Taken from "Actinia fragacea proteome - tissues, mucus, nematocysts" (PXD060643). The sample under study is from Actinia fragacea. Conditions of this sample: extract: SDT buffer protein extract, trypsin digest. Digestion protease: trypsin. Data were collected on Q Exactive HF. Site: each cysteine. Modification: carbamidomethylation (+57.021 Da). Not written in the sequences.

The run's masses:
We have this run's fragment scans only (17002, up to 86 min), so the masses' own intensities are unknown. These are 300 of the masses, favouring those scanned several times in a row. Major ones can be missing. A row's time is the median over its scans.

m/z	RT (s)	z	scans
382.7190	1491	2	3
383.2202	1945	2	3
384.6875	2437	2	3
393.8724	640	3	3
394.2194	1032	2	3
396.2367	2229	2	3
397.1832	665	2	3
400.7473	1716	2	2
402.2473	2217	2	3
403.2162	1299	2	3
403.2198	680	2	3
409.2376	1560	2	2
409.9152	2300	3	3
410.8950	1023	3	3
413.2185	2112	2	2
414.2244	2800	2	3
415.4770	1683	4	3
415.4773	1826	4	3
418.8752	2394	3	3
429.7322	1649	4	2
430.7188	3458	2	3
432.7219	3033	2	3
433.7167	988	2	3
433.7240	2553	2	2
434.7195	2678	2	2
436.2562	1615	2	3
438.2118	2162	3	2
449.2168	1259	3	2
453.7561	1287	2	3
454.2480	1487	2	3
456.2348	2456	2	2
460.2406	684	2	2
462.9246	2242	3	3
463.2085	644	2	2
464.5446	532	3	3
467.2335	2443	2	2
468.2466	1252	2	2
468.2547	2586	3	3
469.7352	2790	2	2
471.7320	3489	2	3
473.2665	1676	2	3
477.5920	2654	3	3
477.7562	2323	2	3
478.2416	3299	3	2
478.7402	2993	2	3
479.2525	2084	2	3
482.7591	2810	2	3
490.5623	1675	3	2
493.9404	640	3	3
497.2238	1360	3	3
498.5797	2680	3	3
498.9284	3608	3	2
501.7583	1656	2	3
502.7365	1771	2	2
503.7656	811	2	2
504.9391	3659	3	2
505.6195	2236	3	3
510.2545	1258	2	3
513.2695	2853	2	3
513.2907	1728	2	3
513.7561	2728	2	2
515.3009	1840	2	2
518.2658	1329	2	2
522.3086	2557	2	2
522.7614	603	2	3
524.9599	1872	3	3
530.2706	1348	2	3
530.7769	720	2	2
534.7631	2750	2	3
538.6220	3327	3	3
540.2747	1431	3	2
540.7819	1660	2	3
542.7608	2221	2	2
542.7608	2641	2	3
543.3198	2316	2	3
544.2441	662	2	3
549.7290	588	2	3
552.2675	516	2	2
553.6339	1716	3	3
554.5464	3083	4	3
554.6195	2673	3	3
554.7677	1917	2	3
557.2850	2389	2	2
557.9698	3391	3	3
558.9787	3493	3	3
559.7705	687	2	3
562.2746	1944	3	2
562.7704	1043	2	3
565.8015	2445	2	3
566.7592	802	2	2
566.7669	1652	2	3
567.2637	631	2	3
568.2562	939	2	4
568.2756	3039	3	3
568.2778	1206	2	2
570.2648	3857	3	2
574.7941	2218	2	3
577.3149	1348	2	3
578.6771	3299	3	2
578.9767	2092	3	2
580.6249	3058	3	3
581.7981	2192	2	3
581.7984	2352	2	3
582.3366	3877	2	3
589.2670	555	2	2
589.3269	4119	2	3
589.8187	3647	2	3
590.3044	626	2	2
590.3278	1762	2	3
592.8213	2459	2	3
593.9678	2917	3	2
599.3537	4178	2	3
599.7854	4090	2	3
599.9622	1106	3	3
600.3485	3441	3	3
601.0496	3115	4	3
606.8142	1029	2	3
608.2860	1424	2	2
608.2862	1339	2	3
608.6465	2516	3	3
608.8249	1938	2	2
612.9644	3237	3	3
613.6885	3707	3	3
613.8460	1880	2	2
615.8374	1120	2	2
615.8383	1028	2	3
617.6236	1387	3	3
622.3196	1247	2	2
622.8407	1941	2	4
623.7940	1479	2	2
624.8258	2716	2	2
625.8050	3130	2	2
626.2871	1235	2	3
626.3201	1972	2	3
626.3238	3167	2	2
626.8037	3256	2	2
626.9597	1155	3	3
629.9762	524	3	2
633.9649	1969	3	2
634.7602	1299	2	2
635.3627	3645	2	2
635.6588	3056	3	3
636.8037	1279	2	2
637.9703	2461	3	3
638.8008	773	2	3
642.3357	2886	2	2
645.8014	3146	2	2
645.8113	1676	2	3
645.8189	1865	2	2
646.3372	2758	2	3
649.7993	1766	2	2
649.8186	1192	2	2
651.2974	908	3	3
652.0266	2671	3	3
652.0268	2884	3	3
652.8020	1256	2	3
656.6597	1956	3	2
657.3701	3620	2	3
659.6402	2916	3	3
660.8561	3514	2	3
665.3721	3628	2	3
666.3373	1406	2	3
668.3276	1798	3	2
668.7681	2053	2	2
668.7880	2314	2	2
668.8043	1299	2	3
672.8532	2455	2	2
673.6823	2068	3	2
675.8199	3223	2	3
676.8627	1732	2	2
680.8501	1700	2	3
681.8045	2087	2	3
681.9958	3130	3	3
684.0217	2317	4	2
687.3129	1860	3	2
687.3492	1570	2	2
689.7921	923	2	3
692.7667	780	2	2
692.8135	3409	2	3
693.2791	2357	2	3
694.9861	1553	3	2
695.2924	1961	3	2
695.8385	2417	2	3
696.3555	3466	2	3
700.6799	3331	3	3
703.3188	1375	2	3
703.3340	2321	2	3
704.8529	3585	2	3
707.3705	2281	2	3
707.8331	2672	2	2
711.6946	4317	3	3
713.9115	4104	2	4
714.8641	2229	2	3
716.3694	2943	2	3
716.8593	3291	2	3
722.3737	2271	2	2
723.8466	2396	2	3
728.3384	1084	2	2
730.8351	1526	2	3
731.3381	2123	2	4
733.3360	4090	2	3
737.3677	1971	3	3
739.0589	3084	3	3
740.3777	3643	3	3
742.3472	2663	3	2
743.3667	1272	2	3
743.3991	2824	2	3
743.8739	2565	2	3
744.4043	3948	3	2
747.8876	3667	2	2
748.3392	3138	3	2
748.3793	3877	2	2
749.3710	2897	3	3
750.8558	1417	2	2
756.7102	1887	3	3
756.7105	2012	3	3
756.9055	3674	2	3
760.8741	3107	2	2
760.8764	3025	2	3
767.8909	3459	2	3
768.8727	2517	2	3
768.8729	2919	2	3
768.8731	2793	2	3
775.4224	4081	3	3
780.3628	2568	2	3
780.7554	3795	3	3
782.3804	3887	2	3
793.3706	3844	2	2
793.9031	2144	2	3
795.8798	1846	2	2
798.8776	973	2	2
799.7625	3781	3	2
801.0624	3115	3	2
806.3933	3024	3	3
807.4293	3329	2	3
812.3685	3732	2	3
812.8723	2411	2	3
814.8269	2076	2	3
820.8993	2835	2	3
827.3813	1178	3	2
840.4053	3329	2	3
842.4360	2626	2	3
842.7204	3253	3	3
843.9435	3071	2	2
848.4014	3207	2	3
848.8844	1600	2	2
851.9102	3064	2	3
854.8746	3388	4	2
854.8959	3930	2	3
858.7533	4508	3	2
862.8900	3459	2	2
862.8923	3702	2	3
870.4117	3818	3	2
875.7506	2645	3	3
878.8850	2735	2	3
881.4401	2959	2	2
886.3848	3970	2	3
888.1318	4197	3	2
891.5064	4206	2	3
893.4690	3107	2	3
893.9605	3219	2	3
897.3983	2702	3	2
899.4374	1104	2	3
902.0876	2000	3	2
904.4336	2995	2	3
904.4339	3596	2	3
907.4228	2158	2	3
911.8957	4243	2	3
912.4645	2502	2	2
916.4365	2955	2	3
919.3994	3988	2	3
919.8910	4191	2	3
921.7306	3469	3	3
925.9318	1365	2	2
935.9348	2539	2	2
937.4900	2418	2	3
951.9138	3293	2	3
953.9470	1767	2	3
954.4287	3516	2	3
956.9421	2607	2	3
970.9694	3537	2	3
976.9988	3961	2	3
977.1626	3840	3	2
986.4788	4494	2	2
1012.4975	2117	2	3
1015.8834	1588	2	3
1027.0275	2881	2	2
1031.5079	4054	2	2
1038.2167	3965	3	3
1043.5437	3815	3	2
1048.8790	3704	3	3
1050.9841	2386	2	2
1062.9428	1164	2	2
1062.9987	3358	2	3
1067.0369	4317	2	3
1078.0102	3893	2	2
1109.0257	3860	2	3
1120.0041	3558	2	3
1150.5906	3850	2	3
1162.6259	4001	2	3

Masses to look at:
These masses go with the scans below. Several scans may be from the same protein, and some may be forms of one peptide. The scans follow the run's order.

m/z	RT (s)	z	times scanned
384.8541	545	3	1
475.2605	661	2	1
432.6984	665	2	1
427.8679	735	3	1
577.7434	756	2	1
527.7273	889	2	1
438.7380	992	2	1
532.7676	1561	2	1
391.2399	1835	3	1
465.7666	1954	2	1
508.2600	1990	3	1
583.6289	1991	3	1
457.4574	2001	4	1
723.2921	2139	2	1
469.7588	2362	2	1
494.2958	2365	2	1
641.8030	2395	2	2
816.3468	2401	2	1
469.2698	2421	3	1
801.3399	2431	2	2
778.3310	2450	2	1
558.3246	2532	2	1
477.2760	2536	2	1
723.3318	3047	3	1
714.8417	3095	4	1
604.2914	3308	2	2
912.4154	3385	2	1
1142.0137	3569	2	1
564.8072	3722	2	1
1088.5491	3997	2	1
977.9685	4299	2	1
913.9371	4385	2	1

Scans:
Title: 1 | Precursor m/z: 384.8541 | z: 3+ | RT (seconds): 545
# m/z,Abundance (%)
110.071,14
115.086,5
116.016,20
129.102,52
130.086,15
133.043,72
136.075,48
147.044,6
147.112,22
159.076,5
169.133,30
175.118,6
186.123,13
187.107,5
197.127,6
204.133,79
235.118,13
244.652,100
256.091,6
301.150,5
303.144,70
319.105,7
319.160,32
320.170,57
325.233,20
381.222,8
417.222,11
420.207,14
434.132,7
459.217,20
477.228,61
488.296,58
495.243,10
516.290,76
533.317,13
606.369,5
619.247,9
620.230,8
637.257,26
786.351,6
Peaks accounted for:
mz,ion
147.112,y(1)
204.133,y(2)
319.160,y(3)
420.207,y(4)
477.228,y(5)
637.257,y(6)
495.243,y(9)^2+
320.170,b(2)
417.222,b(3)
516.290,b(4)
129.102,y(1)-H2O
130.086,y(1)-NH3
186.123,y(2)-H2O
187.107,y(2)-NH3
301.150,y(3)-H2O
459.217,y(5)-H2O
619.247,y(6)-H2O
620.230,y(6)-NH3
303.144,b(2)-NH3
488.296,a(4)
159.076,internal GT
169.133,internal PV-CO
197.127,internal PV
319.105,internal CGT
434.132,internal CGTD
133.043,imm(C(cam))
136.075,imm(Y)
Candidates, best first:
1. YRPVCGTDGK (prob. 99%)
From: Neurogenic locus notch homolog protein 1-like isoform X1 (LOC116305499, A0A6P8IW82, Actinia tenebrosa)

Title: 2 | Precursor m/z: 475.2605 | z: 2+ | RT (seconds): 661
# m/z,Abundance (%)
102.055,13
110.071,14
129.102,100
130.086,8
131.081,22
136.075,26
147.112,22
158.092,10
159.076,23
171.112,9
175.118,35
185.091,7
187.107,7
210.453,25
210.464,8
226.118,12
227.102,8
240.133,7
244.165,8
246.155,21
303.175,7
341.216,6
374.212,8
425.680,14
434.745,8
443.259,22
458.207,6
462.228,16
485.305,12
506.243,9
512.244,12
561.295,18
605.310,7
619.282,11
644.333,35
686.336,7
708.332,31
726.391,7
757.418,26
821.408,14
Peaks accounted for:
mz,ion
175.118,y(1)
246.155,y(2)
462.228,y(4)
561.295,y(5)
708.332,y(6)
821.408,y(7)
158.092,y(1)-NH3
644.333,y(6)-CH4SO
757.418,y(7)-CH4SO
443.259,prec-CH4SO^2+
102.055,imm(E)
Candidates, best first:
1. KLM[Oxidation]VSEAR (prob. 99%)
From: Glycine-rich RNA-binding protein-like isoform X1 (LOC116299049, A0A6P8I4P7, Actinia tenebrosa)

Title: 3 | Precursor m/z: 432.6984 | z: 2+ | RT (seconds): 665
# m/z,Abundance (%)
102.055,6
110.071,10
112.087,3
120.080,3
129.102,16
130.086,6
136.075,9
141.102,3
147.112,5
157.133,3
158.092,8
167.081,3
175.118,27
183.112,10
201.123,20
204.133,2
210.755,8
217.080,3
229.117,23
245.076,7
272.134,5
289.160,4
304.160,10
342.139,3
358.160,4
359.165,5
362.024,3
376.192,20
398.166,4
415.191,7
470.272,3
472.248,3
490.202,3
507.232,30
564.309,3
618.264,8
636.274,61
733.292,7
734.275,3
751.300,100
Peaks accounted for:
mz,ion
175.118,y(1)
289.160,y(2)
376.192,y(3)
507.232,y(4)
636.274,y(5)
751.300,y(6)
229.117,b(2)
358.160,b(3)
158.092,y(1)-NH3
272.134,y(2)-NH3
359.165,y(3)-NH3
490.202,y(4)-NH3
618.264,y(5)-H2O
733.292,y(6)-H2O
734.275,y(6)-NH3
201.123,a(2)
217.080,internal DE-CO
245.076,internal DE
102.055,imm(E)
112.087,imm(R-NH3)
Candidates, best first:
1. IDEMSNR (prob. 70%)
2. LDEMSNR (prob. 30%)
The I/L forms fit the peaks equally well.
From: Heat shock factor-binding protein 1 (LOC116299072, A0A6P8ICN9, Actinia tenebrosa)

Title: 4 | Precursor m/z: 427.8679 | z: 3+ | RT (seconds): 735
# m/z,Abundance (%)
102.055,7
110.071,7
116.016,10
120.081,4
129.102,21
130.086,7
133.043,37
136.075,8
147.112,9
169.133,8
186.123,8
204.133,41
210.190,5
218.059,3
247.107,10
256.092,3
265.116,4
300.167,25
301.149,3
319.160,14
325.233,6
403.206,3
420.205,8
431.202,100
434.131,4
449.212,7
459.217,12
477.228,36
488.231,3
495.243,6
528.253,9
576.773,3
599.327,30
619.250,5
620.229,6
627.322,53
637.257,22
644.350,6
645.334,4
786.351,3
Against scan 1, the neutral mass is about 129.04 Da heavier. The peaks in common include that scan's y(1), y(2), y(3), y(4), y(5), y(6) and y(9)^2+. Shifted by that mass: that scan's b(2) to 449.212 (b(3) here), b(4) to 645.334 (b(5) here).
Peaks accounted for:
mz,ion
147.112,y(1)
204.133,y(2)
319.160,y(3)
420.205,y(4)
477.228,y(5)
637.257,y(6)
495.243,y(9)^2+
576.773,y(10)^2+
449.212,b(3)
645.334,b(5)
129.102,y(1)-H2O
130.086,y(1)-NH3
186.123,y(2)-H2O
301.149,y(3)-H2O
459.217,y(5)-H2O
619.250,y(6)-H2O
620.229,y(6)-NH3
431.202,b(3)-H2O
528.253,b(4)-H2O
627.322,b(5)-H2O
102.055,a(1)
265.116,a(2)
218.059,internal CG
434.131,internal CGTD
133.043,imm(C(cam))
136.075,imm(Y)
Candidates, best first:
1. EYRPVCGTDGK (prob. 99%)
From: Neurogenic locus notch homolog protein 1-like isoform X1 (LOC116305499, A0A6P8IW82, Actinia tenebrosa)

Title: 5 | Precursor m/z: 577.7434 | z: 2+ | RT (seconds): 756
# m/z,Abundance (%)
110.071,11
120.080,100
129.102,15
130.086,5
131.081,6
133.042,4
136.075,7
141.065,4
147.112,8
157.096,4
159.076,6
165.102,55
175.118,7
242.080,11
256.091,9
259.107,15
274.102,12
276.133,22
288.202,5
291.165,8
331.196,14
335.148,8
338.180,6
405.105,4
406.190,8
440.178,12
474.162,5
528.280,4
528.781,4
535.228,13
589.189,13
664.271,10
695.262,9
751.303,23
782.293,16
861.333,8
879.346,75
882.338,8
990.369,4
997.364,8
Peaks accounted for:
mz,ion
147.112,y(1)
291.165,y(3)
406.190,y(4)
535.228,y(5)
695.262,y(6)
782.293,y(7)
879.346,y(8)
440.178,y(8)^2+
276.133,b(2)
129.102,y(1)-H2O
130.086,y(1)-NH3
861.333,y(8)-H2O
259.107,b(2)-NH3
405.105,internal CED
474.162,internal PSCE
589.189,internal PSCED
120.080,imm(F)
133.042,imm(C(cam))
Candidates, best first:
1. FQPSCEDSGK (prob. 99%)
From: Neurogenic locus notch homolog protein 1-like isoform X1 (LOC116305499, A0A6P8IW82, Actinia tenebrosa)

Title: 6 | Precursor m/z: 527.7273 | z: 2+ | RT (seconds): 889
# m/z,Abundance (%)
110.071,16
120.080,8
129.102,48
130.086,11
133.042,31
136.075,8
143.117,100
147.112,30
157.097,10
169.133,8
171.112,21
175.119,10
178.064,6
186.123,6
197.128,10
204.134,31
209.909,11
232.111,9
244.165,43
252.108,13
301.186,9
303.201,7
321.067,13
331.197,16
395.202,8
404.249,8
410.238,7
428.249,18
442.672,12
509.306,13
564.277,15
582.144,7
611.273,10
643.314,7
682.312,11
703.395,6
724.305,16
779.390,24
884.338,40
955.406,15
Peaks accounted for:
mz,ion
147.112,y(1)
204.134,y(2)
303.201,y(3)
404.249,y(4)
564.277,y(5)
724.305,y(6)
884.338,y(7)
442.672,y(7)^2+
171.112,b(2)
129.102,y(1)-H2O
130.086,y(1)-NH3
186.123,y(2)-H2O
143.117,a(2)
157.097,internal VG
321.067,internal CC
582.144,internal CCCT
133.042,imm(C(cam))
Candidates, best first:
1. GICCCTVGK (prob. 99%)
From: Fibrillin-2-like (LOC116300762, A0A6P8IFT4, Actinia tenebrosa)

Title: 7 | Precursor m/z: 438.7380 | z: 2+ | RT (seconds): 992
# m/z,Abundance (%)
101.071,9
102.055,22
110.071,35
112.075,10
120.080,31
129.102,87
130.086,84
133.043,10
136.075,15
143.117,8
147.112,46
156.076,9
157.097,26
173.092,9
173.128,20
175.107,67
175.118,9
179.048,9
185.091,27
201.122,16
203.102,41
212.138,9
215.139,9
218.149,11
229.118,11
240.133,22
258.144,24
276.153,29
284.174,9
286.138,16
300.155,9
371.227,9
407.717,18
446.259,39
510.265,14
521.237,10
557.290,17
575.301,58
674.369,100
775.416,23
Peaks accounted for:
mz,ion
147.112,y(1)
276.153,y(2)
446.259,y(4)
575.301,y(5)
674.369,y(6)
775.416,y(7)
203.102,b(2)
129.102,y(1)-H2O
130.086,y(1)-NH3
258.144,y(2)-H2O
371.227,y(3)-H2O
557.290,y(5)-H2O
185.091,b(2)-H2O
175.107,a(2)
173.128,internal TV-CO
201.122,internal TV
229.118,internal VE
286.138,internal VEG
300.155,internal EGL
102.055,imm(E)
Candidates, best first:
1. TTVEGLEK (prob. 99%)
From: Microtubule-associated protein RP/EB family member 1-like (LOC116288783, A0A6P8H7L8, Actinia tenebrosa)

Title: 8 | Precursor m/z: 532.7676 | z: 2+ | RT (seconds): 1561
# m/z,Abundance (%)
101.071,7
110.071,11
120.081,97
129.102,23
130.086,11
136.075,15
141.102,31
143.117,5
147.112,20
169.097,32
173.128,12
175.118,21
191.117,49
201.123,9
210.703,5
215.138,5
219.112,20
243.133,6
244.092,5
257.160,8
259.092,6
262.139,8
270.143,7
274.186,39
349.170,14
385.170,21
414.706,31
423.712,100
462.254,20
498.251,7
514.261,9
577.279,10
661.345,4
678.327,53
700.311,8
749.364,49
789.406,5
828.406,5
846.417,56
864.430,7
Peaks accounted for:
mz,ion
147.112,y(1)
262.139,y(2)
349.170,y(3)
462.254,y(4)
577.279,y(5)
678.327,y(6)
749.364,y(7)
846.417,y(8)
423.712,y(8)^2+
219.112,b(2)
129.102,y(1)-H2O
130.086,y(1)-NH3
828.406,y(8)-H2O
414.706,y(8)-H2O^2+
191.117,a(2)
141.102,internal AP-CO
169.097,internal AP
173.128,internal IS-CO
201.123,internal IS
270.143,internal PAT
385.170,internal PATD
498.251,internal PATDI
120.081,imm(F)
Candidates, best first:
1. FAPATDISDK (prob. 99%)
From: Spectrin alpha chain, non-erythrocytic 1-like (LOC116308157, A0A6P8J9G7, Actinia tenebrosa)

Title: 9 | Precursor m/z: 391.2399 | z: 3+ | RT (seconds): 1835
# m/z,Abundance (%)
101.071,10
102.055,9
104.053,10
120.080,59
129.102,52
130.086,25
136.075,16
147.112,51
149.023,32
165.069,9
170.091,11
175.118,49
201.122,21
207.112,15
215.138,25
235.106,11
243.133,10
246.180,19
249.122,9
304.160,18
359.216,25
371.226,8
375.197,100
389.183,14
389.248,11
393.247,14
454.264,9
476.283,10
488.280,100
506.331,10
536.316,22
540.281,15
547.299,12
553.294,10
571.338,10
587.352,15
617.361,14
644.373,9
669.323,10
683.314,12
Peaks accounted for:
mz,ion
175.118,y(1)
304.160,y(2)
375.197,y(3)
488.280,y(4)
587.352,y(5)
371.226,b(3)
102.055,imm(E)
Candidates, best first:
1. IKELTVLAER (prob. 98%)
From: Spectrin alpha chain, non-erythrocytic 1-like (LOC116308157, A0A6P8J9G7, Actinia tenebrosa)

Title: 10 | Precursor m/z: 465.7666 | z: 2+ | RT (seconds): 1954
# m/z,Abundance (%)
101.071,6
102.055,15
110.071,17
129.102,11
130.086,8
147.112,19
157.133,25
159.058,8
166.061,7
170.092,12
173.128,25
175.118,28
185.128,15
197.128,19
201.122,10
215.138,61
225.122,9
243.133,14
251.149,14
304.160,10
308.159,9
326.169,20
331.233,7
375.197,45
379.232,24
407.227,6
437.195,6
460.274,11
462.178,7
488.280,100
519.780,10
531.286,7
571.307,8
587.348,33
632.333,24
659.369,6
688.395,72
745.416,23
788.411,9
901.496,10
Relative to scan 9, this peptide measures about 241.18 Da lighter. The peaks in common include that scan's y(1), y(2), y(3), y(4) and y(5).
Peaks accounted for:
mz,ion
175.118,y(1)
304.160,y(2)
375.197,y(3)
488.280,y(4)
587.348,y(5)
688.395,y(6)
243.133,b(2)
225.122,b(2)-H2O
326.169,b(3)-H2O
102.055,a(1)
215.138,a(2)
157.133,internal LA-CO
173.128,internal TV-CO
185.128,internal LA
201.122,internal TV
Candidates, best first:
1. ELTVLAER (prob. 99%)
From: Spectrin alpha chain, non-erythrocytic 1-like (LOC116308157, A0A6P8J9G7, Actinia tenebrosa)
Probable co-eluting peptide: NMIHIEAQEAIK (3+, m/z 466.25): y(1) 147.112, y(3) 331.233, y(4) 460.274, y(6) 659.369, y(7) 788.411, y(8) 901.496

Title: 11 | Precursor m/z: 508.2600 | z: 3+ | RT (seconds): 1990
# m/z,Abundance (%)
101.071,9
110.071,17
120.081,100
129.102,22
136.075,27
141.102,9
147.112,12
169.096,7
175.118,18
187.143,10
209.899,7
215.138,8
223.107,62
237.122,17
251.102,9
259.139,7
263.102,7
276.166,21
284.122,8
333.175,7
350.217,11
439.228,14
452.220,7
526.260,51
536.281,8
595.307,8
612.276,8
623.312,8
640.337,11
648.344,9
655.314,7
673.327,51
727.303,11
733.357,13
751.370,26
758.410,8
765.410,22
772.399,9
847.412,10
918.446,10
Peaks accounted for: none made
Candidates, best first: none found

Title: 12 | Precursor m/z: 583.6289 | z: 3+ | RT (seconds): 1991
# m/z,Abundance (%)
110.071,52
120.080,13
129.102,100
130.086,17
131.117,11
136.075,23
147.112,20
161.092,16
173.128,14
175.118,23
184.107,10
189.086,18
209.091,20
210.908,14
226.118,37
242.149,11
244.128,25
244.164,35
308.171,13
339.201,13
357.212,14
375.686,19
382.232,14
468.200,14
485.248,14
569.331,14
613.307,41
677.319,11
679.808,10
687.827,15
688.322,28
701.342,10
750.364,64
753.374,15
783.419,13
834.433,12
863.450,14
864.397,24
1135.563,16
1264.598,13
Peaks accounted for:
mz,ion
175.118,y(1)
485.248,y(3)
613.307,y(4)
750.364,y(5)
375.686,y(5)^2+
863.450,y(6)
1135.563,y(9)
1264.598,y(10)
753.374,y(12)^2+
244.128,b(2)
357.212,b(3)
701.342,b(6)
687.827,y(11)-H2O^2+
688.322,y(11)-NH3^2+
226.118,b(2)-H2O
339.201,b(3)-H2O
242.149,internal LQ
110.071,imm(H)
120.080,imm(F)
136.075,imm(Y)
Candidates, best first:
1. DKLQESNALHQFYR (prob. 99%)
From: Spectrin alpha chain, non-erythrocytic 1-like (LOC116308157, A0A6P8J9G7, Actinia tenebrosa)

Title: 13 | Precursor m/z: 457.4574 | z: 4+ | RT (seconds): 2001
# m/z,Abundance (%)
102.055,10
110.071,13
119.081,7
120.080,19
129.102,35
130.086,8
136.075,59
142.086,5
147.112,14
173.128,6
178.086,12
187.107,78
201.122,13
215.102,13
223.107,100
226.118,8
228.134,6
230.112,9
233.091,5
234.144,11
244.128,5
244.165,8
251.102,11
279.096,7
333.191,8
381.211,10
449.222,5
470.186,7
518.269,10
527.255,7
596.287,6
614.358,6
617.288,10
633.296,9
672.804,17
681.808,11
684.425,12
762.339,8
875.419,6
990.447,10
Peaks accounted for:
mz,ion
147.112,y(1)
234.144,y(2)
381.211,y(3)
518.269,y(4)
633.296,y(5)
762.339,y(6)
875.419,y(7)
990.447,y(8)
617.288,y(10)^2+
681.808,y(11)^2+
251.102,b(2)
129.102,y(1)-H2O
130.086,y(1)-NH3
672.804,y(11)-H2O^2+
233.091,b(2)-H2O
223.107,a(2)
187.107,internal DV-CO
215.102,internal DV
244.128,internal DK
279.096,internal YD
102.055,imm(E)
110.071,imm(H)
120.080,imm(F)
136.075,imm(Y)
Candidates, best first:
1. SYDVEDKDLEDHFSK (prob. 99%)
From: Glycine-rich RNA-binding protein-like isoform X1 (LOC116299049, A0A6P8I4P7, Actinia tenebrosa)

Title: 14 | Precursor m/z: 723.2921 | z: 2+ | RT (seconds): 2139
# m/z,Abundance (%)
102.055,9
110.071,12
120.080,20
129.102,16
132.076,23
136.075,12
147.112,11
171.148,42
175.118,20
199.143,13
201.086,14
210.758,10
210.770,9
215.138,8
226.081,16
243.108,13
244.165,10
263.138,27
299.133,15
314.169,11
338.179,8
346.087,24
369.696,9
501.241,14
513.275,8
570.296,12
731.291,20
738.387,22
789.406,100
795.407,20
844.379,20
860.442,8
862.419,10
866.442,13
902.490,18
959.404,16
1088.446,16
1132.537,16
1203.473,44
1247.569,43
Peaks accounted for:
mz,ion
175.118,y(1)
338.179,y(2)
501.241,y(3)
731.291,y(5)
844.379,y(6)
959.404,y(7)
1088.446,y(8)
1203.473,y(9)
243.108,b(2)
226.081,b(2)-NH3
102.055,imm(E)
136.075,imm(Y)
Candidates, best first:
1. NQDEDLDDYYR (prob. 99%)
From: Uncharacterized protein LOC116305140 isoform X1 (LOC116305140, A0A6P8IYC6, Actinia tenebrosa)

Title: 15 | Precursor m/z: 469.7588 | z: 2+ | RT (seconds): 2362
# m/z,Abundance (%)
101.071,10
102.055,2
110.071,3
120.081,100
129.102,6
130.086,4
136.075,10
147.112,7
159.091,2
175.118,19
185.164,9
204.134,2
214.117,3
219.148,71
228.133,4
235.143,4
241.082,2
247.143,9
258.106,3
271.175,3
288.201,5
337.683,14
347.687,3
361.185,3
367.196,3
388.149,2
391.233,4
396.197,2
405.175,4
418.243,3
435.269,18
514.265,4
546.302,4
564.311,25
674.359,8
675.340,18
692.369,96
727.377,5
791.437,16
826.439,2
Peaks accounted for:
mz,ion
175.118,y(1)
288.201,y(2)
435.269,y(3)
564.311,y(4)
692.369,y(5)
791.437,y(6)
247.143,b(2)
271.175,y(2)-NH3
418.243,y(3)-NH3
546.302,y(4)-H2O
674.359,y(5)-H2O
675.340,y(5)-NH3
337.683,y(5)-H2O^2+
219.148,a(2)
228.133,internal VQ
258.106,internal QE
405.175,internal QEF
101.071,imm(Q)
102.055,imm(E)
120.081,imm(F)
Candidates, best first:
1. FVQEFIR (prob. 99%)
From: Adseverin-like (LOC116296709, A0A6P8I6H3, Actinia tenebrosa)

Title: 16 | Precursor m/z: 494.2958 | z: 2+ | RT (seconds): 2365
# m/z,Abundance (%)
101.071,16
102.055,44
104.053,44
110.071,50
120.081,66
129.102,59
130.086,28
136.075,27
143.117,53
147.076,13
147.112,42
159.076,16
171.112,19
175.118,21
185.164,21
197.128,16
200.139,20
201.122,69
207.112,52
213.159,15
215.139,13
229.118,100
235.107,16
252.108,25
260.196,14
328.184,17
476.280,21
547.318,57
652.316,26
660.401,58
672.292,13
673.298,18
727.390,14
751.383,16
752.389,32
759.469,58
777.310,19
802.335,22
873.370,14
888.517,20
Peaks accounted for:
mz,ion
175.118,y(1)
476.280,y(4)
547.318,y(5)
660.401,y(6)
759.469,y(7)
888.517,y(8)
229.118,b(2)
328.184,b(3)
201.122,a(2)
102.055,imm(E)
Candidates, best first:
1. VEVLALTSR (prob. 99%)
From: Ornithine aminotransferase (LOC116303457, A0A6P8IRH7, Actinia tenebrosa)

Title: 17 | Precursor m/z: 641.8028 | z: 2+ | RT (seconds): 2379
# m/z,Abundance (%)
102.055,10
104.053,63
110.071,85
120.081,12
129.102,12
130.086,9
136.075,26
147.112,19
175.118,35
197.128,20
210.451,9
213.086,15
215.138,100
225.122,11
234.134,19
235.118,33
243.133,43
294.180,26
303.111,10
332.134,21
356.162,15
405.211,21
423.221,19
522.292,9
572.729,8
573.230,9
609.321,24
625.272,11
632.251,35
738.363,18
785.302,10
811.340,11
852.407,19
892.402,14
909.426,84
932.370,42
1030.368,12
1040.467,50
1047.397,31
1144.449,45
Peaks accounted for:
mz,ion
147.112,y(1)
294.180,y(2)
423.221,y(3)
522.292,y(4)
609.321,y(5)
738.363,y(6)
852.407,y(7)
909.426,y(8)
1040.467,y(9)
243.133,b(2)
129.102,y(1)-H2O
130.086,y(1)-NH3
405.211,y(3)-H2O
892.402,y(8)-NH3
225.122,b(2)-H2O
356.162,b(3)-H2O
102.055,a(1)
215.138,a(2)
303.111,internal MGN
104.053,imm(M)
120.081,imm(F)
Candidates, best first:
1. ELMGNESVEFK (prob. 99%)
From: Adseverin-like (LOC116296709, A0A6P8I6H3, Actinia tenebrosa)

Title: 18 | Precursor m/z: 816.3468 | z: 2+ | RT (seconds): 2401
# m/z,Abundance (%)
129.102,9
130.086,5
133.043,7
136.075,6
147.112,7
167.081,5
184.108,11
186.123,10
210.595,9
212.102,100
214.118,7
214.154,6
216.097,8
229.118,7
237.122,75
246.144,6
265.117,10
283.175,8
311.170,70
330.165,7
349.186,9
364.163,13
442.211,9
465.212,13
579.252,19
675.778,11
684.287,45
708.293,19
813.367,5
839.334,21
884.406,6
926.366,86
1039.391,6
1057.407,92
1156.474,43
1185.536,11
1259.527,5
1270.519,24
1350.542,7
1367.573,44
Peaks accounted for:
mz,ion
147.112,y(1)
364.163,y(3)
839.334,y(7)
926.366,y(8)
1057.407,y(9)
1156.474,y(10)
1270.519,y(11)
1367.573,y(12)
684.287,y(12)^2+
265.117,b(2)
129.102,y(1)-H2O
130.086,y(1)-NH3
1039.391,y(9)-H2O
1350.542,y(12)-NH3
675.778,y(12)-NH3^2+
237.122,a(2)
184.108,internal PN-CO
186.123,internal NV-CO
212.102,internal PN
214.118,internal NV
311.170,internal PNV
442.211,internal PNVM
133.043,imm(C(cam))
136.075,imm(Y)
Candidates, best first:
1. TYPNVMSM[Oxidation]E[Methyl]NAGCK (prob. 85%)
From: Neurogenic locus notch homolog protein 1-like isoform X1 (LOC116305499, A0A6P8IW82, Actinia tenebrosa)

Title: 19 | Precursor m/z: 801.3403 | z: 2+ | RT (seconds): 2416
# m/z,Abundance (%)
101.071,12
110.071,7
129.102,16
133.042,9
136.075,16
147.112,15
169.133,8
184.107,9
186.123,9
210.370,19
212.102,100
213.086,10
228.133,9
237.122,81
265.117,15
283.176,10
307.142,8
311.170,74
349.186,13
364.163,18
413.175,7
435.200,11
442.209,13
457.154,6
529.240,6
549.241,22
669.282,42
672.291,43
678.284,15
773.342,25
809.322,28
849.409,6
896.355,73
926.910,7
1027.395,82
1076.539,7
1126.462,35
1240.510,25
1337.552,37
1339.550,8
Relative to scan 18, the neutral mass is about 30.01 Da lighter. The peaks in common include that scan's b(2), y(1) and y(3). Shifted by that mass: scan 18's y(7) to 809.322, y(8) to 896.355, y(9) to 1027.395, y(10) to 1126.462, y(11) to 1240.510.
Peaks accounted for:
mz,ion
147.112,y(1)
307.142,y(2)
364.163,y(3)
435.200,y(4)
549.241,y(5)
678.284,y(6)
809.322,y(7)
896.355,y(8)
1027.395,y(9)
1126.462,y(10)
1240.510,y(11)
1337.552,y(12)
669.282,y(12)^2+
265.117,b(2)
129.102,y(1)-H2O
237.122,a(2)
184.107,internal PN-CO
212.102,internal PN
311.170,internal PNV
442.209,internal PNVM
529.240,internal PNVMS
133.042,imm(C(cam))
136.075,imm(Y)
Candidates, best first:
1. TYPNVMSMENAGCK (prob. 99%)
From: Neurogenic locus notch homolog protein 1-like isoform X1 (LOC116305499, A0A6P8IW82, Actinia tenebrosa)

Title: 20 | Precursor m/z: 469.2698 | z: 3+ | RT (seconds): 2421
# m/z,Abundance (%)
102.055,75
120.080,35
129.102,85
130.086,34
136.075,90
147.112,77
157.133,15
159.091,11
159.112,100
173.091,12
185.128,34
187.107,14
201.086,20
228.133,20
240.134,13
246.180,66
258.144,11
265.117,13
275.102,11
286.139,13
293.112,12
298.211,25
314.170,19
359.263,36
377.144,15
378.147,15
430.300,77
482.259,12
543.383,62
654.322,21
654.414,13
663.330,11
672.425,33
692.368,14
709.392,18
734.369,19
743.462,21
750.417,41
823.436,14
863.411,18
Peaks accounted for:
mz,ion
147.112,y(1)
246.180,y(2)
359.263,y(3)
430.300,y(4)
543.383,y(5)
672.425,y(6)
743.462,y(7)
663.330,b(5)
734.369,b(6)
863.411,b(7)
129.102,y(1)-H2O
130.086,y(1)-NH3
654.414,y(6)-H2O
157.133,internal LA-CO
173.091,internal EA-CO
185.128,internal LA
201.086,internal EA
240.134,internal KE-H2O
258.144,internal KE
265.117,internal EY-CO
275.102,internal EY-H2O
293.112,internal EY
298.211,internal LAL
314.170,internal AEL
102.055,imm(E)
136.075,imm(Y)
Candidates, best first:
1. IKEYEAELALVK (prob. 99%)
From: ATP synthase subunit d, mitochondrial (LOC116302693, A0A6P8ILQ7, Actinia tenebrosa)

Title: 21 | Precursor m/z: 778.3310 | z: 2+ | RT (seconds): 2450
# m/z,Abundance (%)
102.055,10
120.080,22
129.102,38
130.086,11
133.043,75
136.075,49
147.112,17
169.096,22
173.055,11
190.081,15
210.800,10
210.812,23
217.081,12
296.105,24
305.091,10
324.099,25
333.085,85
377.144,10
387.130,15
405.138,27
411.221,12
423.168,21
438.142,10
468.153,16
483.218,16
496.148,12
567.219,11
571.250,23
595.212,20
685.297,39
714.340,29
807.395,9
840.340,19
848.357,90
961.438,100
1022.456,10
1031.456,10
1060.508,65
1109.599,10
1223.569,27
Peaks accounted for:
mz,ion
147.112,y(1)
411.221,y(3)
571.250,y(4)
685.297,y(5)
848.357,y(6)
961.438,y(7)
1060.508,y(8)
1223.569,y(9)
173.055,b(2)
333.085,b(3)
496.148,b(4)
595.212,b(5)
129.102,y(1)-H2O
130.086,y(1)-NH3
305.091,a(3)
468.153,a(4)
567.219,a(5)
296.105,internal CY-CO
324.099,internal CY
423.168,internal CYV
438.142,internal YNC
133.043,imm(C(cam))
136.075,imm(Y)
Candidates, best first:
1. GDCYVIYNCYTK (prob. 99%)
From: Adseverin-like (LOC116296709, A0A6P8I6H3, Actinia tenebrosa)

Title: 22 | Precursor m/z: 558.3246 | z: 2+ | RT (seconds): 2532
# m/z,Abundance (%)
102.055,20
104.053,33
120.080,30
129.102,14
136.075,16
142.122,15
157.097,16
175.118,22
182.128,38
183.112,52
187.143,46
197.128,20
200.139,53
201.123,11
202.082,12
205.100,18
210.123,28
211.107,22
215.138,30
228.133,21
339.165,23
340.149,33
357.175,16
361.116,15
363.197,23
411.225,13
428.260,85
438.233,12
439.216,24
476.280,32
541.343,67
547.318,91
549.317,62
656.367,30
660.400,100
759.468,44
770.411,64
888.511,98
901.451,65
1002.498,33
Relative to scan 16, this peptide measures about 128.06 Da heavier. Shared peaks include that scan's y(1), y(4), y(5), y(6), y(7) and y(8). Shifted by that mass: scan 16's b(2) to 357.175 (b(3) here).
Peaks accounted for:
mz,ion
175.118,y(1)
363.197,y(3)
476.280,y(4)
547.318,y(5)
660.400,y(6)
759.468,y(7)
888.511,y(8)
228.133,b(2)
357.175,b(3)
210.123,b(2)-H2O
211.107,b(2)-NH3
339.165,b(3)-H2O
340.149,b(3)-NH3
438.233,b(4)-H2O
439.216,b(4)-NH3
200.139,a(2)
549.317,prec-H2O^2+
187.143,internal LT-CO
197.128,internal LT-H2O
215.138,internal LT
102.055,imm(E)
Candidates, best first:
1. QVEVLALTSR (prob. 99%)
From: Ornithine aminotransferase (LOC116303457, A0A6P8IRH7, Actinia tenebrosa)

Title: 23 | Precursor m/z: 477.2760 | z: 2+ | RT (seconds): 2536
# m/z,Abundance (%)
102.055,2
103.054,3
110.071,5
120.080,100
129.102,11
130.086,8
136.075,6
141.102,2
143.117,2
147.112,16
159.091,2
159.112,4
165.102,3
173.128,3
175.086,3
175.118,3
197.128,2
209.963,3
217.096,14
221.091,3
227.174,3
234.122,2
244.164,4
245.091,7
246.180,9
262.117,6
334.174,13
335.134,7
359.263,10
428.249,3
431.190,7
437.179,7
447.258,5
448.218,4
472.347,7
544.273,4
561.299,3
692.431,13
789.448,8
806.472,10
Peaks accounted for:
mz,ion
147.112,y(1)
246.180,y(2)
359.263,y(3)
472.347,y(4)
692.431,y(6)
806.472,y(7)
262.117,b(2)
129.102,y(1)-H2O
130.086,y(1)-NH3
789.448,y(7)-NH3
245.091,b(2)-NH3
234.122,a(2)
221.091,internal GY
227.174,internal IL
334.174,internal GYI
335.134,internal NGY
447.258,internal GYIL
448.218,internal NGYI
120.080,imm(F)
136.075,imm(Y)
Candidates, best first:
1. FNGYILVK (prob. 99%)
From: Adseverin-like (LOC116296709, A0A6P8I6H3, Actinia tenebrosa)

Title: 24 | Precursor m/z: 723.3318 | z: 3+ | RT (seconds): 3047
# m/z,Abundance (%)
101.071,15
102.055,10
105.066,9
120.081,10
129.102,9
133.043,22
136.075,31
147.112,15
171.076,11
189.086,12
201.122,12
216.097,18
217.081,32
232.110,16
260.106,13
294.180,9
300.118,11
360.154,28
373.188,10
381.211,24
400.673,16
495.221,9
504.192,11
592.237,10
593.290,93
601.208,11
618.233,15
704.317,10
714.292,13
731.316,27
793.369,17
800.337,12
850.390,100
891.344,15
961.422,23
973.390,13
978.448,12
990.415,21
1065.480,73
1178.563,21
Peaks accounted for:
mz,ion
147.112,y(1)
294.180,y(2)
381.211,y(3)
593.290,y(5)
793.369,y(7)
850.390,y(8)
978.448,y(9)
1065.480,y(10)
1178.563,y(11)
217.081,b(2)
504.192,b(5)
618.233,b(6)
731.316,b(7)
891.344,b(8)
990.415,b(9)
129.102,y(1)-H2O
704.317,y(6)-H2O
961.422,y(9)-NH3
300.118,b(3)-H2O
601.208,b(6)-NH3
714.292,b(7)-NH3
973.390,b(9)-NH3
189.086,a(2)
201.122,internal IS
216.097,internal SQ
232.110,internal CV-CO
260.106,internal CV
373.188,internal ICV
101.071,imm(Q)
102.055,imm(E)
120.081,imm(F)
133.043,imm(C(cam))
Candidates, best first:
1. TDTDANICVISQGAEPDSFK (prob. 99%)
From: Adseverin-like (LOC116296709, A0A6P8I6H3, Actinia tenebrosa)

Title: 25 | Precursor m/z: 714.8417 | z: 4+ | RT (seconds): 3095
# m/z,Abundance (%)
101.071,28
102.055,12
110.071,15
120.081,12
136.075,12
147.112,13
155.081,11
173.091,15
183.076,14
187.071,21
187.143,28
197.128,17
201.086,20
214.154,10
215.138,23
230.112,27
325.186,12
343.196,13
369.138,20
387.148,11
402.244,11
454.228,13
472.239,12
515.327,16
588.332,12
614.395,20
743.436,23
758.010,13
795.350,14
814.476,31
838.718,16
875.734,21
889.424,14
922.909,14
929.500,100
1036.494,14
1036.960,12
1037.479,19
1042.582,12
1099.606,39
Peaks accounted for:
mz,ion
147.112,y(1)
588.332,y(5)
889.424,y(8)
1036.494,y(9)
1036.960,y(18)^2+
758.010,y(20)^3+
838.718,y(22)^3+
215.138,b(2)
343.196,b(3)
197.128,b(2)-H2O
325.186,b(3)-H2O
187.143,a(2)
387.148,internal AEEG
472.239,internal TQLE
101.071,imm(Q)
102.055,imm(E)
110.071,imm(H)
120.081,imm(F)
Candidates, best first:
1. ITQLEAQTQHFAEEGHFDADALQEK (prob. 90%)
From: Spectrin alpha chain, non-erythrocytic 1-like (LOC116308157, A0A6P8J9G7, Actinia tenebrosa)

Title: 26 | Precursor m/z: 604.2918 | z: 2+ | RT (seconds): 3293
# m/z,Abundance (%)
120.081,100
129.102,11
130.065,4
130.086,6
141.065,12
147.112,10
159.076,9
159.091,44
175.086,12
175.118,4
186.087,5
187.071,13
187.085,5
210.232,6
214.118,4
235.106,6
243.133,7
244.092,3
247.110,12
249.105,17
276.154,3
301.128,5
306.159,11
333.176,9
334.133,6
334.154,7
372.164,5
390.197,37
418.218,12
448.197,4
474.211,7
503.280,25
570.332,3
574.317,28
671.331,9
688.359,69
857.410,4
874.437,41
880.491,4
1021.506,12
Peaks accounted for:
mz,ion
147.112,y(1)
276.154,y(2)
333.176,y(3)
390.197,y(4)
503.280,y(5)
574.317,y(6)
688.359,y(7)
874.437,y(8)
1021.506,y(9)
187.071,b(2)
129.102,y(1)-H2O
130.086,y(1)-NH3
671.331,y(7)-NH3
159.076,a(2)
186.087,internal NA
244.092,internal GGE
301.128,internal WN
306.159,internal FW-CO
334.154,internal FW
372.164,internal WNA
448.197,internal FWN
120.081,imm(F)
159.091,imm(W)
Candidates, best first:
1. ADFWNALGGEK (prob. 99%)
From: Adseverin-like (LOC116296709, A0A6P8I6H3, Actinia tenebrosa)

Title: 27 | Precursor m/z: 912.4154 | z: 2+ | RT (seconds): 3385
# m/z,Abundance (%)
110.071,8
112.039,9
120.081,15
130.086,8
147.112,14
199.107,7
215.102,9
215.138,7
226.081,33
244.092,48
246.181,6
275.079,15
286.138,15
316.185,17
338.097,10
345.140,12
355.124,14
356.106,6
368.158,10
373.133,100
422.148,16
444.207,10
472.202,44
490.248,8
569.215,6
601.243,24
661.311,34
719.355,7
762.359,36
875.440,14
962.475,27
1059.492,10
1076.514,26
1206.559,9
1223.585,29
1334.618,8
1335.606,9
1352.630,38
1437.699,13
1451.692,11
Peaks accounted for:
mz,ion
147.112,y(1)
246.181,y(2)
490.248,y(4)
661.311,y(6)
762.359,y(7)
875.440,y(8)
962.475,y(9)
1076.514,y(10)
1223.585,y(11)
1352.630,y(12)
1451.692,y(13)
244.092,b(2)
373.133,b(3)
472.202,b(4)
601.243,b(5)
130.086,y(1)-NH3
1059.492,y(10)-NH3
1206.559,y(11)-NH3
1334.618,y(12)-H2O
1335.606,y(12)-NH3
226.081,b(2)-H2O
355.124,b(3)-H2O
356.106,b(3)-NH3
345.140,a(3)
444.207,a(4)
215.138,internal LT
120.081,imm(F)
Candidates, best first:
1. [Acetyl]-SNEVEFNSLTGNDEVK (prob. 99%)
From: Neutral and basic amino acid transport protein rBAT-like (LOC116304662, A0A6P8ITS1, Actinia tenebrosa)

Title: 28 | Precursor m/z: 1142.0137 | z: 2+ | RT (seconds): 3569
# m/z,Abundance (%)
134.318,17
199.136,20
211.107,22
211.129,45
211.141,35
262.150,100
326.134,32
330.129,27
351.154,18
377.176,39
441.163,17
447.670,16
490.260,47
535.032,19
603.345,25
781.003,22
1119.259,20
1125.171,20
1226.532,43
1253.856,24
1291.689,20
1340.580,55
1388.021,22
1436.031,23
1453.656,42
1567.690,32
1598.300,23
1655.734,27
Peaks accounted for:
mz,ion
262.150,y(2)
377.176,y(3)
490.260,y(4)
603.345,y(5)
1226.532,y(10)
1340.580,y(11)
1453.656,y(12)
1567.690,y(13)
211.107,b(2)-H2O
326.134,b(3)-H2O
330.129,internal DVD
Candidates, best first:
1. EVDVDASNLNSNDCFILDSR (prob. 90%)
From: Adseverin-like (LOC116296709, A0A6P8I6H3, Actinia tenebrosa)

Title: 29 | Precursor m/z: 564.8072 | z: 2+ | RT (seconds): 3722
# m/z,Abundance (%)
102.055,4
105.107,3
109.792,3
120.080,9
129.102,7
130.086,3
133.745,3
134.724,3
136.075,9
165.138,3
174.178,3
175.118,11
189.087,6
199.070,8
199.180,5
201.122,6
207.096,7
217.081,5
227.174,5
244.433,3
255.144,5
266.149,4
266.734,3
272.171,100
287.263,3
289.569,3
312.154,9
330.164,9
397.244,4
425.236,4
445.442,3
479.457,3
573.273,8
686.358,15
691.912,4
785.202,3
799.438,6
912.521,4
Peaks accounted for:
mz,ion
175.118,y(1)
272.171,y(2)
573.273,y(4)
686.358,y(5)
799.438,y(6)
912.521,y(7)
217.081,b(2)
330.164,b(3)
255.144,y(2)-NH3
199.070,b(2)-H2O
312.154,b(3)-H2O
425.236,b(4)-H2O
102.055,a(1)
189.087,a(2)
199.180,internal LL-CO
201.122,internal SL
227.174,internal LL
Candidates, best first:
1. ESLLLWDPR (prob. 99%)
From: Aminopeptidase (LOC116303662, A0A6P8IQB2, Actinia tenebrosa)

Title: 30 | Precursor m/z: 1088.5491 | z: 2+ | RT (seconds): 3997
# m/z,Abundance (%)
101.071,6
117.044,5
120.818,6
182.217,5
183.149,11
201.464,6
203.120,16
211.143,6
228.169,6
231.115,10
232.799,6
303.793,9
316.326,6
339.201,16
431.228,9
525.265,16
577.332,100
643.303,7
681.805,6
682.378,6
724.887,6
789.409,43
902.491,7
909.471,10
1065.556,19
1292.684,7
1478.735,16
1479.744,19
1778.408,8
Peaks accounted for:
mz,ion
577.332,y(5)
789.409,y(7)
902.491,y(8)
1065.556,y(9)
1292.684,y(12)
1478.735,y(14)
231.115,b(2)
203.120,a(2)
183.149,internal PI-CO
211.143,internal PI
339.201,internal PIQ
431.228,internal PGYL
525.265,internal PIQGE
643.303,internal PDPGYL
101.071,imm(Q)
1479.744,y(14) iso1
Candidates, best first:
1. MVEPIQGEAGVYIPDPGYLK (prob. 90%)
From: Ornithine aminotransferase (LOC116303457, A0A6P8IRH7, Actinia tenebrosa)

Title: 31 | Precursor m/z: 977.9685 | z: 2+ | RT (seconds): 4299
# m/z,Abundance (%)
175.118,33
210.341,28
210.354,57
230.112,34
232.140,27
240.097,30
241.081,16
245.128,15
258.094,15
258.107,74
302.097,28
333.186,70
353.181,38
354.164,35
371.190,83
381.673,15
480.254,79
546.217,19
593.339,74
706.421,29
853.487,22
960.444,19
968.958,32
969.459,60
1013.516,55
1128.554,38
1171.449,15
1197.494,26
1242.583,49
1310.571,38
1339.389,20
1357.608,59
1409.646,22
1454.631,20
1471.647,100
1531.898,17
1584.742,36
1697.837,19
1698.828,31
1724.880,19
Peaks accounted for:
mz,ion
175.118,y(1)
232.140,y(2)
333.186,y(3)
480.254,y(4)
593.339,y(5)
706.421,y(6)
853.487,y(7)
1013.516,y(8)
1128.554,y(9)
1242.583,y(10)
1357.608,y(11)
1471.647,y(12)
1584.742,y(13)
1697.837,y(14)
258.107,b(2)
371.190,b(3)
1454.631,y(12)-NH3
240.097,b(2)-H2O
241.081,b(2)-NH3
353.181,b(3)-H2O
354.164,b(3)-NH3
230.112,a(2)
968.958,prec-H2O^2+
969.459,prec-NH3^2+
1698.828,y(14) iso1
Candidates, best first:
1. QELLNDNDCFILFTGR (prob. 99%)
From: Adseverin-like (LOC116296709, A0A6P8I6H3, Actinia tenebrosa)

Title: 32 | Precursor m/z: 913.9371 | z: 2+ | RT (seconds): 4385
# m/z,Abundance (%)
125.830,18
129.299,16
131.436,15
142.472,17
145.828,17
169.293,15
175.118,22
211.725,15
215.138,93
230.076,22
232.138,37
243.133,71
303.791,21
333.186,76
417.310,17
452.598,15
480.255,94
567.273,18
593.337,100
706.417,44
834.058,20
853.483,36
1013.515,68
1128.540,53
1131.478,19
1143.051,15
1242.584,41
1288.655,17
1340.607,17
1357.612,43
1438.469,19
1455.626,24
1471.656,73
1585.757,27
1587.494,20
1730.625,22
Compared with scan 31, the neutral mass is about 128.06 Da lighter. Shared peaks include scan 31's y(5), y(6), y(7), y(8), y(9), y(10), y(11) and y(12). Moved by the same mass: scan 31's b(3) to 243.133 (b(2) here).
Peaks accounted for:
mz,ion
175.118,y(1)
232.138,y(2)
333.186,y(3)
480.255,y(4)
593.337,y(5)
706.417,y(6)
853.483,y(7)
1013.515,y(8)
1128.540,y(9)
1242.584,y(10)
1357.612,y(11)
1471.656,y(12)
243.133,b(2)
567.273,b(5)-H2O
215.138,a(2)
230.076,internal ND
Candidates, best first:
1. ELLNDNDCFILFTGR (prob. 99%)
From: Adseverin-like (LOC116296709, A0A6P8I6H3, Actinia tenebrosa)

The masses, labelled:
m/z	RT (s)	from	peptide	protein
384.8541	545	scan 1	YRPVCGTDGK	Neurogenic locus notch homolog protein 1-like isoform X1 (A0A6P8IW82)
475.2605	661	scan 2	KLM[Oxidation]VSEAR	Glycine-rich RNA-binding protein-like isoform X1 (A0A6P8I4P7)
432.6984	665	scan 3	IDEMSNR (I or L uncertain)	Heat shock factor-binding protein 1 (A0A6P8ICN9)
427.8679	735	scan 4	EYRPVCGTDGK	Neurogenic locus notch homolog protein 1-like isoform X1 (A0A6P8IW82)
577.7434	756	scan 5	FQPSCEDSGK	Neurogenic locus notch homolog protein 1-like isoform X1 (A0A6P8IW82)
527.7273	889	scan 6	GICCCTVGK	Fibrillin-2-like (A0A6P8IFT4)
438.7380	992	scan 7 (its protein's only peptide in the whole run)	TTVEGLEK	Microtubule-associated protein RP/EB family member 1-like (A0A6P8H7L8) (rests on one peptide)
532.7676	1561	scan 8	FAPATDISDK	Spectrin alpha chain, non-erythrocytic 1-like (A0A6P8J9G7)
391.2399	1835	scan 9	IKELTVLAER	Spectrin alpha chain, non-erythrocytic 1-like (A0A6P8J9G7)
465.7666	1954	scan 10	ELTVLAER	Spectrin alpha chain, non-erythrocytic 1-like (A0A6P8J9G7)
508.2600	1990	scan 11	unlabelled	-
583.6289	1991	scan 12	DKLQESNALHQFYR	Spectrin alpha chain, non-erythrocytic 1-like (A0A6P8J9G7)
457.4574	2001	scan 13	SYDVEDKDLEDHFSK	Glycine-rich RNA-binding protein-like isoform X1 (A0A6P8I4P7)
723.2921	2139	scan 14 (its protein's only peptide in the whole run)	NQDEDLDDYYR	Uncharacterized protein LOC116305140 isoform X1 (A0A6P8IYC6) (rests on one peptide)
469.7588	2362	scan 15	FVQEFIR	Adseverin-like (A0A6P8I6H3)
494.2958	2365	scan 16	VEVLALTSR	Ornithine aminotransferase (A0A6P8IRH7)
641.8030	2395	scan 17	ELMGNESVEFK	Adseverin-like (A0A6P8I6H3)
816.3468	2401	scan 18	TYPNVMSM[Oxidation]E[Methyl]NAGCK	Neurogenic locus notch homolog protein 1-like isoform X1 (A0A6P8IW82)
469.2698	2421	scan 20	IKEYEAELALVK	ATP synthase subunit d, mitochondrial (A0A6P8ILQ7)
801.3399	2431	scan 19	TYPNVMSMENAGCK	Neurogenic locus notch homolog protein 1-like isoform X1 (A0A6P8IW82)
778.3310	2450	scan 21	GDCYVIYNCYTK	Adseverin-like (A0A6P8I6H3)
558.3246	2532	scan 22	QVEVLALTSR	Ornithine aminotransferase (A0A6P8IRH7)
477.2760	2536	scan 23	FNGYILVK	Adseverin-like (A0A6P8I6H3)
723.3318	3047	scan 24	TDTDANICVISQGAEPDSFK	Adseverin-like (A0A6P8I6H3)
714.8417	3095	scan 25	ITQLEAQTQHFAEEGHFDADALQEK	Spectrin alpha chain, non-erythrocytic 1-like (A0A6P8J9G7)
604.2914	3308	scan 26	ADFWNALGGEK	Adseverin-like (A0A6P8I6H3)
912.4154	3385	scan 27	[Acetyl]-SNEVEFNSLTGNDEVK	Neutral and basic amino acid transport protein rBAT-like (A0A6P8ITS1)
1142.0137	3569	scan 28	EVDVDASNLNSNDCFILDSR	Adseverin-like (A0A6P8I6H3)
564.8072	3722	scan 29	ESLLLWDPR	Aminopeptidase (A0A6P8IQB2)
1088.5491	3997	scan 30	MVEPIQGEAGVYIPDPGYLK	Ornithine aminotransferase (A0A6P8IRH7)
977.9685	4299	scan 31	QELLNDNDCFILFTGR	Adseverin-like (A0A6P8I6H3)
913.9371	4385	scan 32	ELLNDNDCFILFTGR	Adseverin-like (A0A6P8I6H3)

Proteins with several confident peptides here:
- Scans 1, 4, 5, 18 and 19: 4 peptides of Neurogenic locus notch homolog protein 1-like isoform X1 (LOC116305499, A0A6P8IW82, Actinia tenebrosa). These scans cover residues 1164-1173, 1736-1749 and 1895-1905 of its 2347 residues.
- Scans 2 and 13: 2 peptides of Glycine-rich RNA-binding protein-like isoform X1 (LOC116299049, A0A6P8I4P7, Actinia tenebrosa). These scans cover residues 14-28 and 75-82 of its 188 residues.
- Scans 8, 9, 10, 12 and 25: 5 peptides of Spectrin alpha chain, non-erythrocytic 1-like (LOC116308157, A0A6P8J9G7, Actinia tenebrosa). These scans cover residues 962-971, 1130-1139, 1660-1684 and 1704-1717 of its 2414 residues.
- Scans 15, 17, 21, 23, 24, 26, 28, 31 and 32: 9 peptides of Adseverin-like (LOC116296709, A0A6P8I6H3, Actinia tenebrosa). These scans cover residues 45-56, 103-113, 289-304, 518-525, 551-570, 616-626, 703-709 and 716-735 of its 836 residues.
- Scans 16, 22 and 30: 3 peptides of Ornithine aminotransferase (LOC116303457, A0A6P8IRH7, Actinia tenebrosa). These scans cover residues 97-106 and 221-240 of its 433 residues.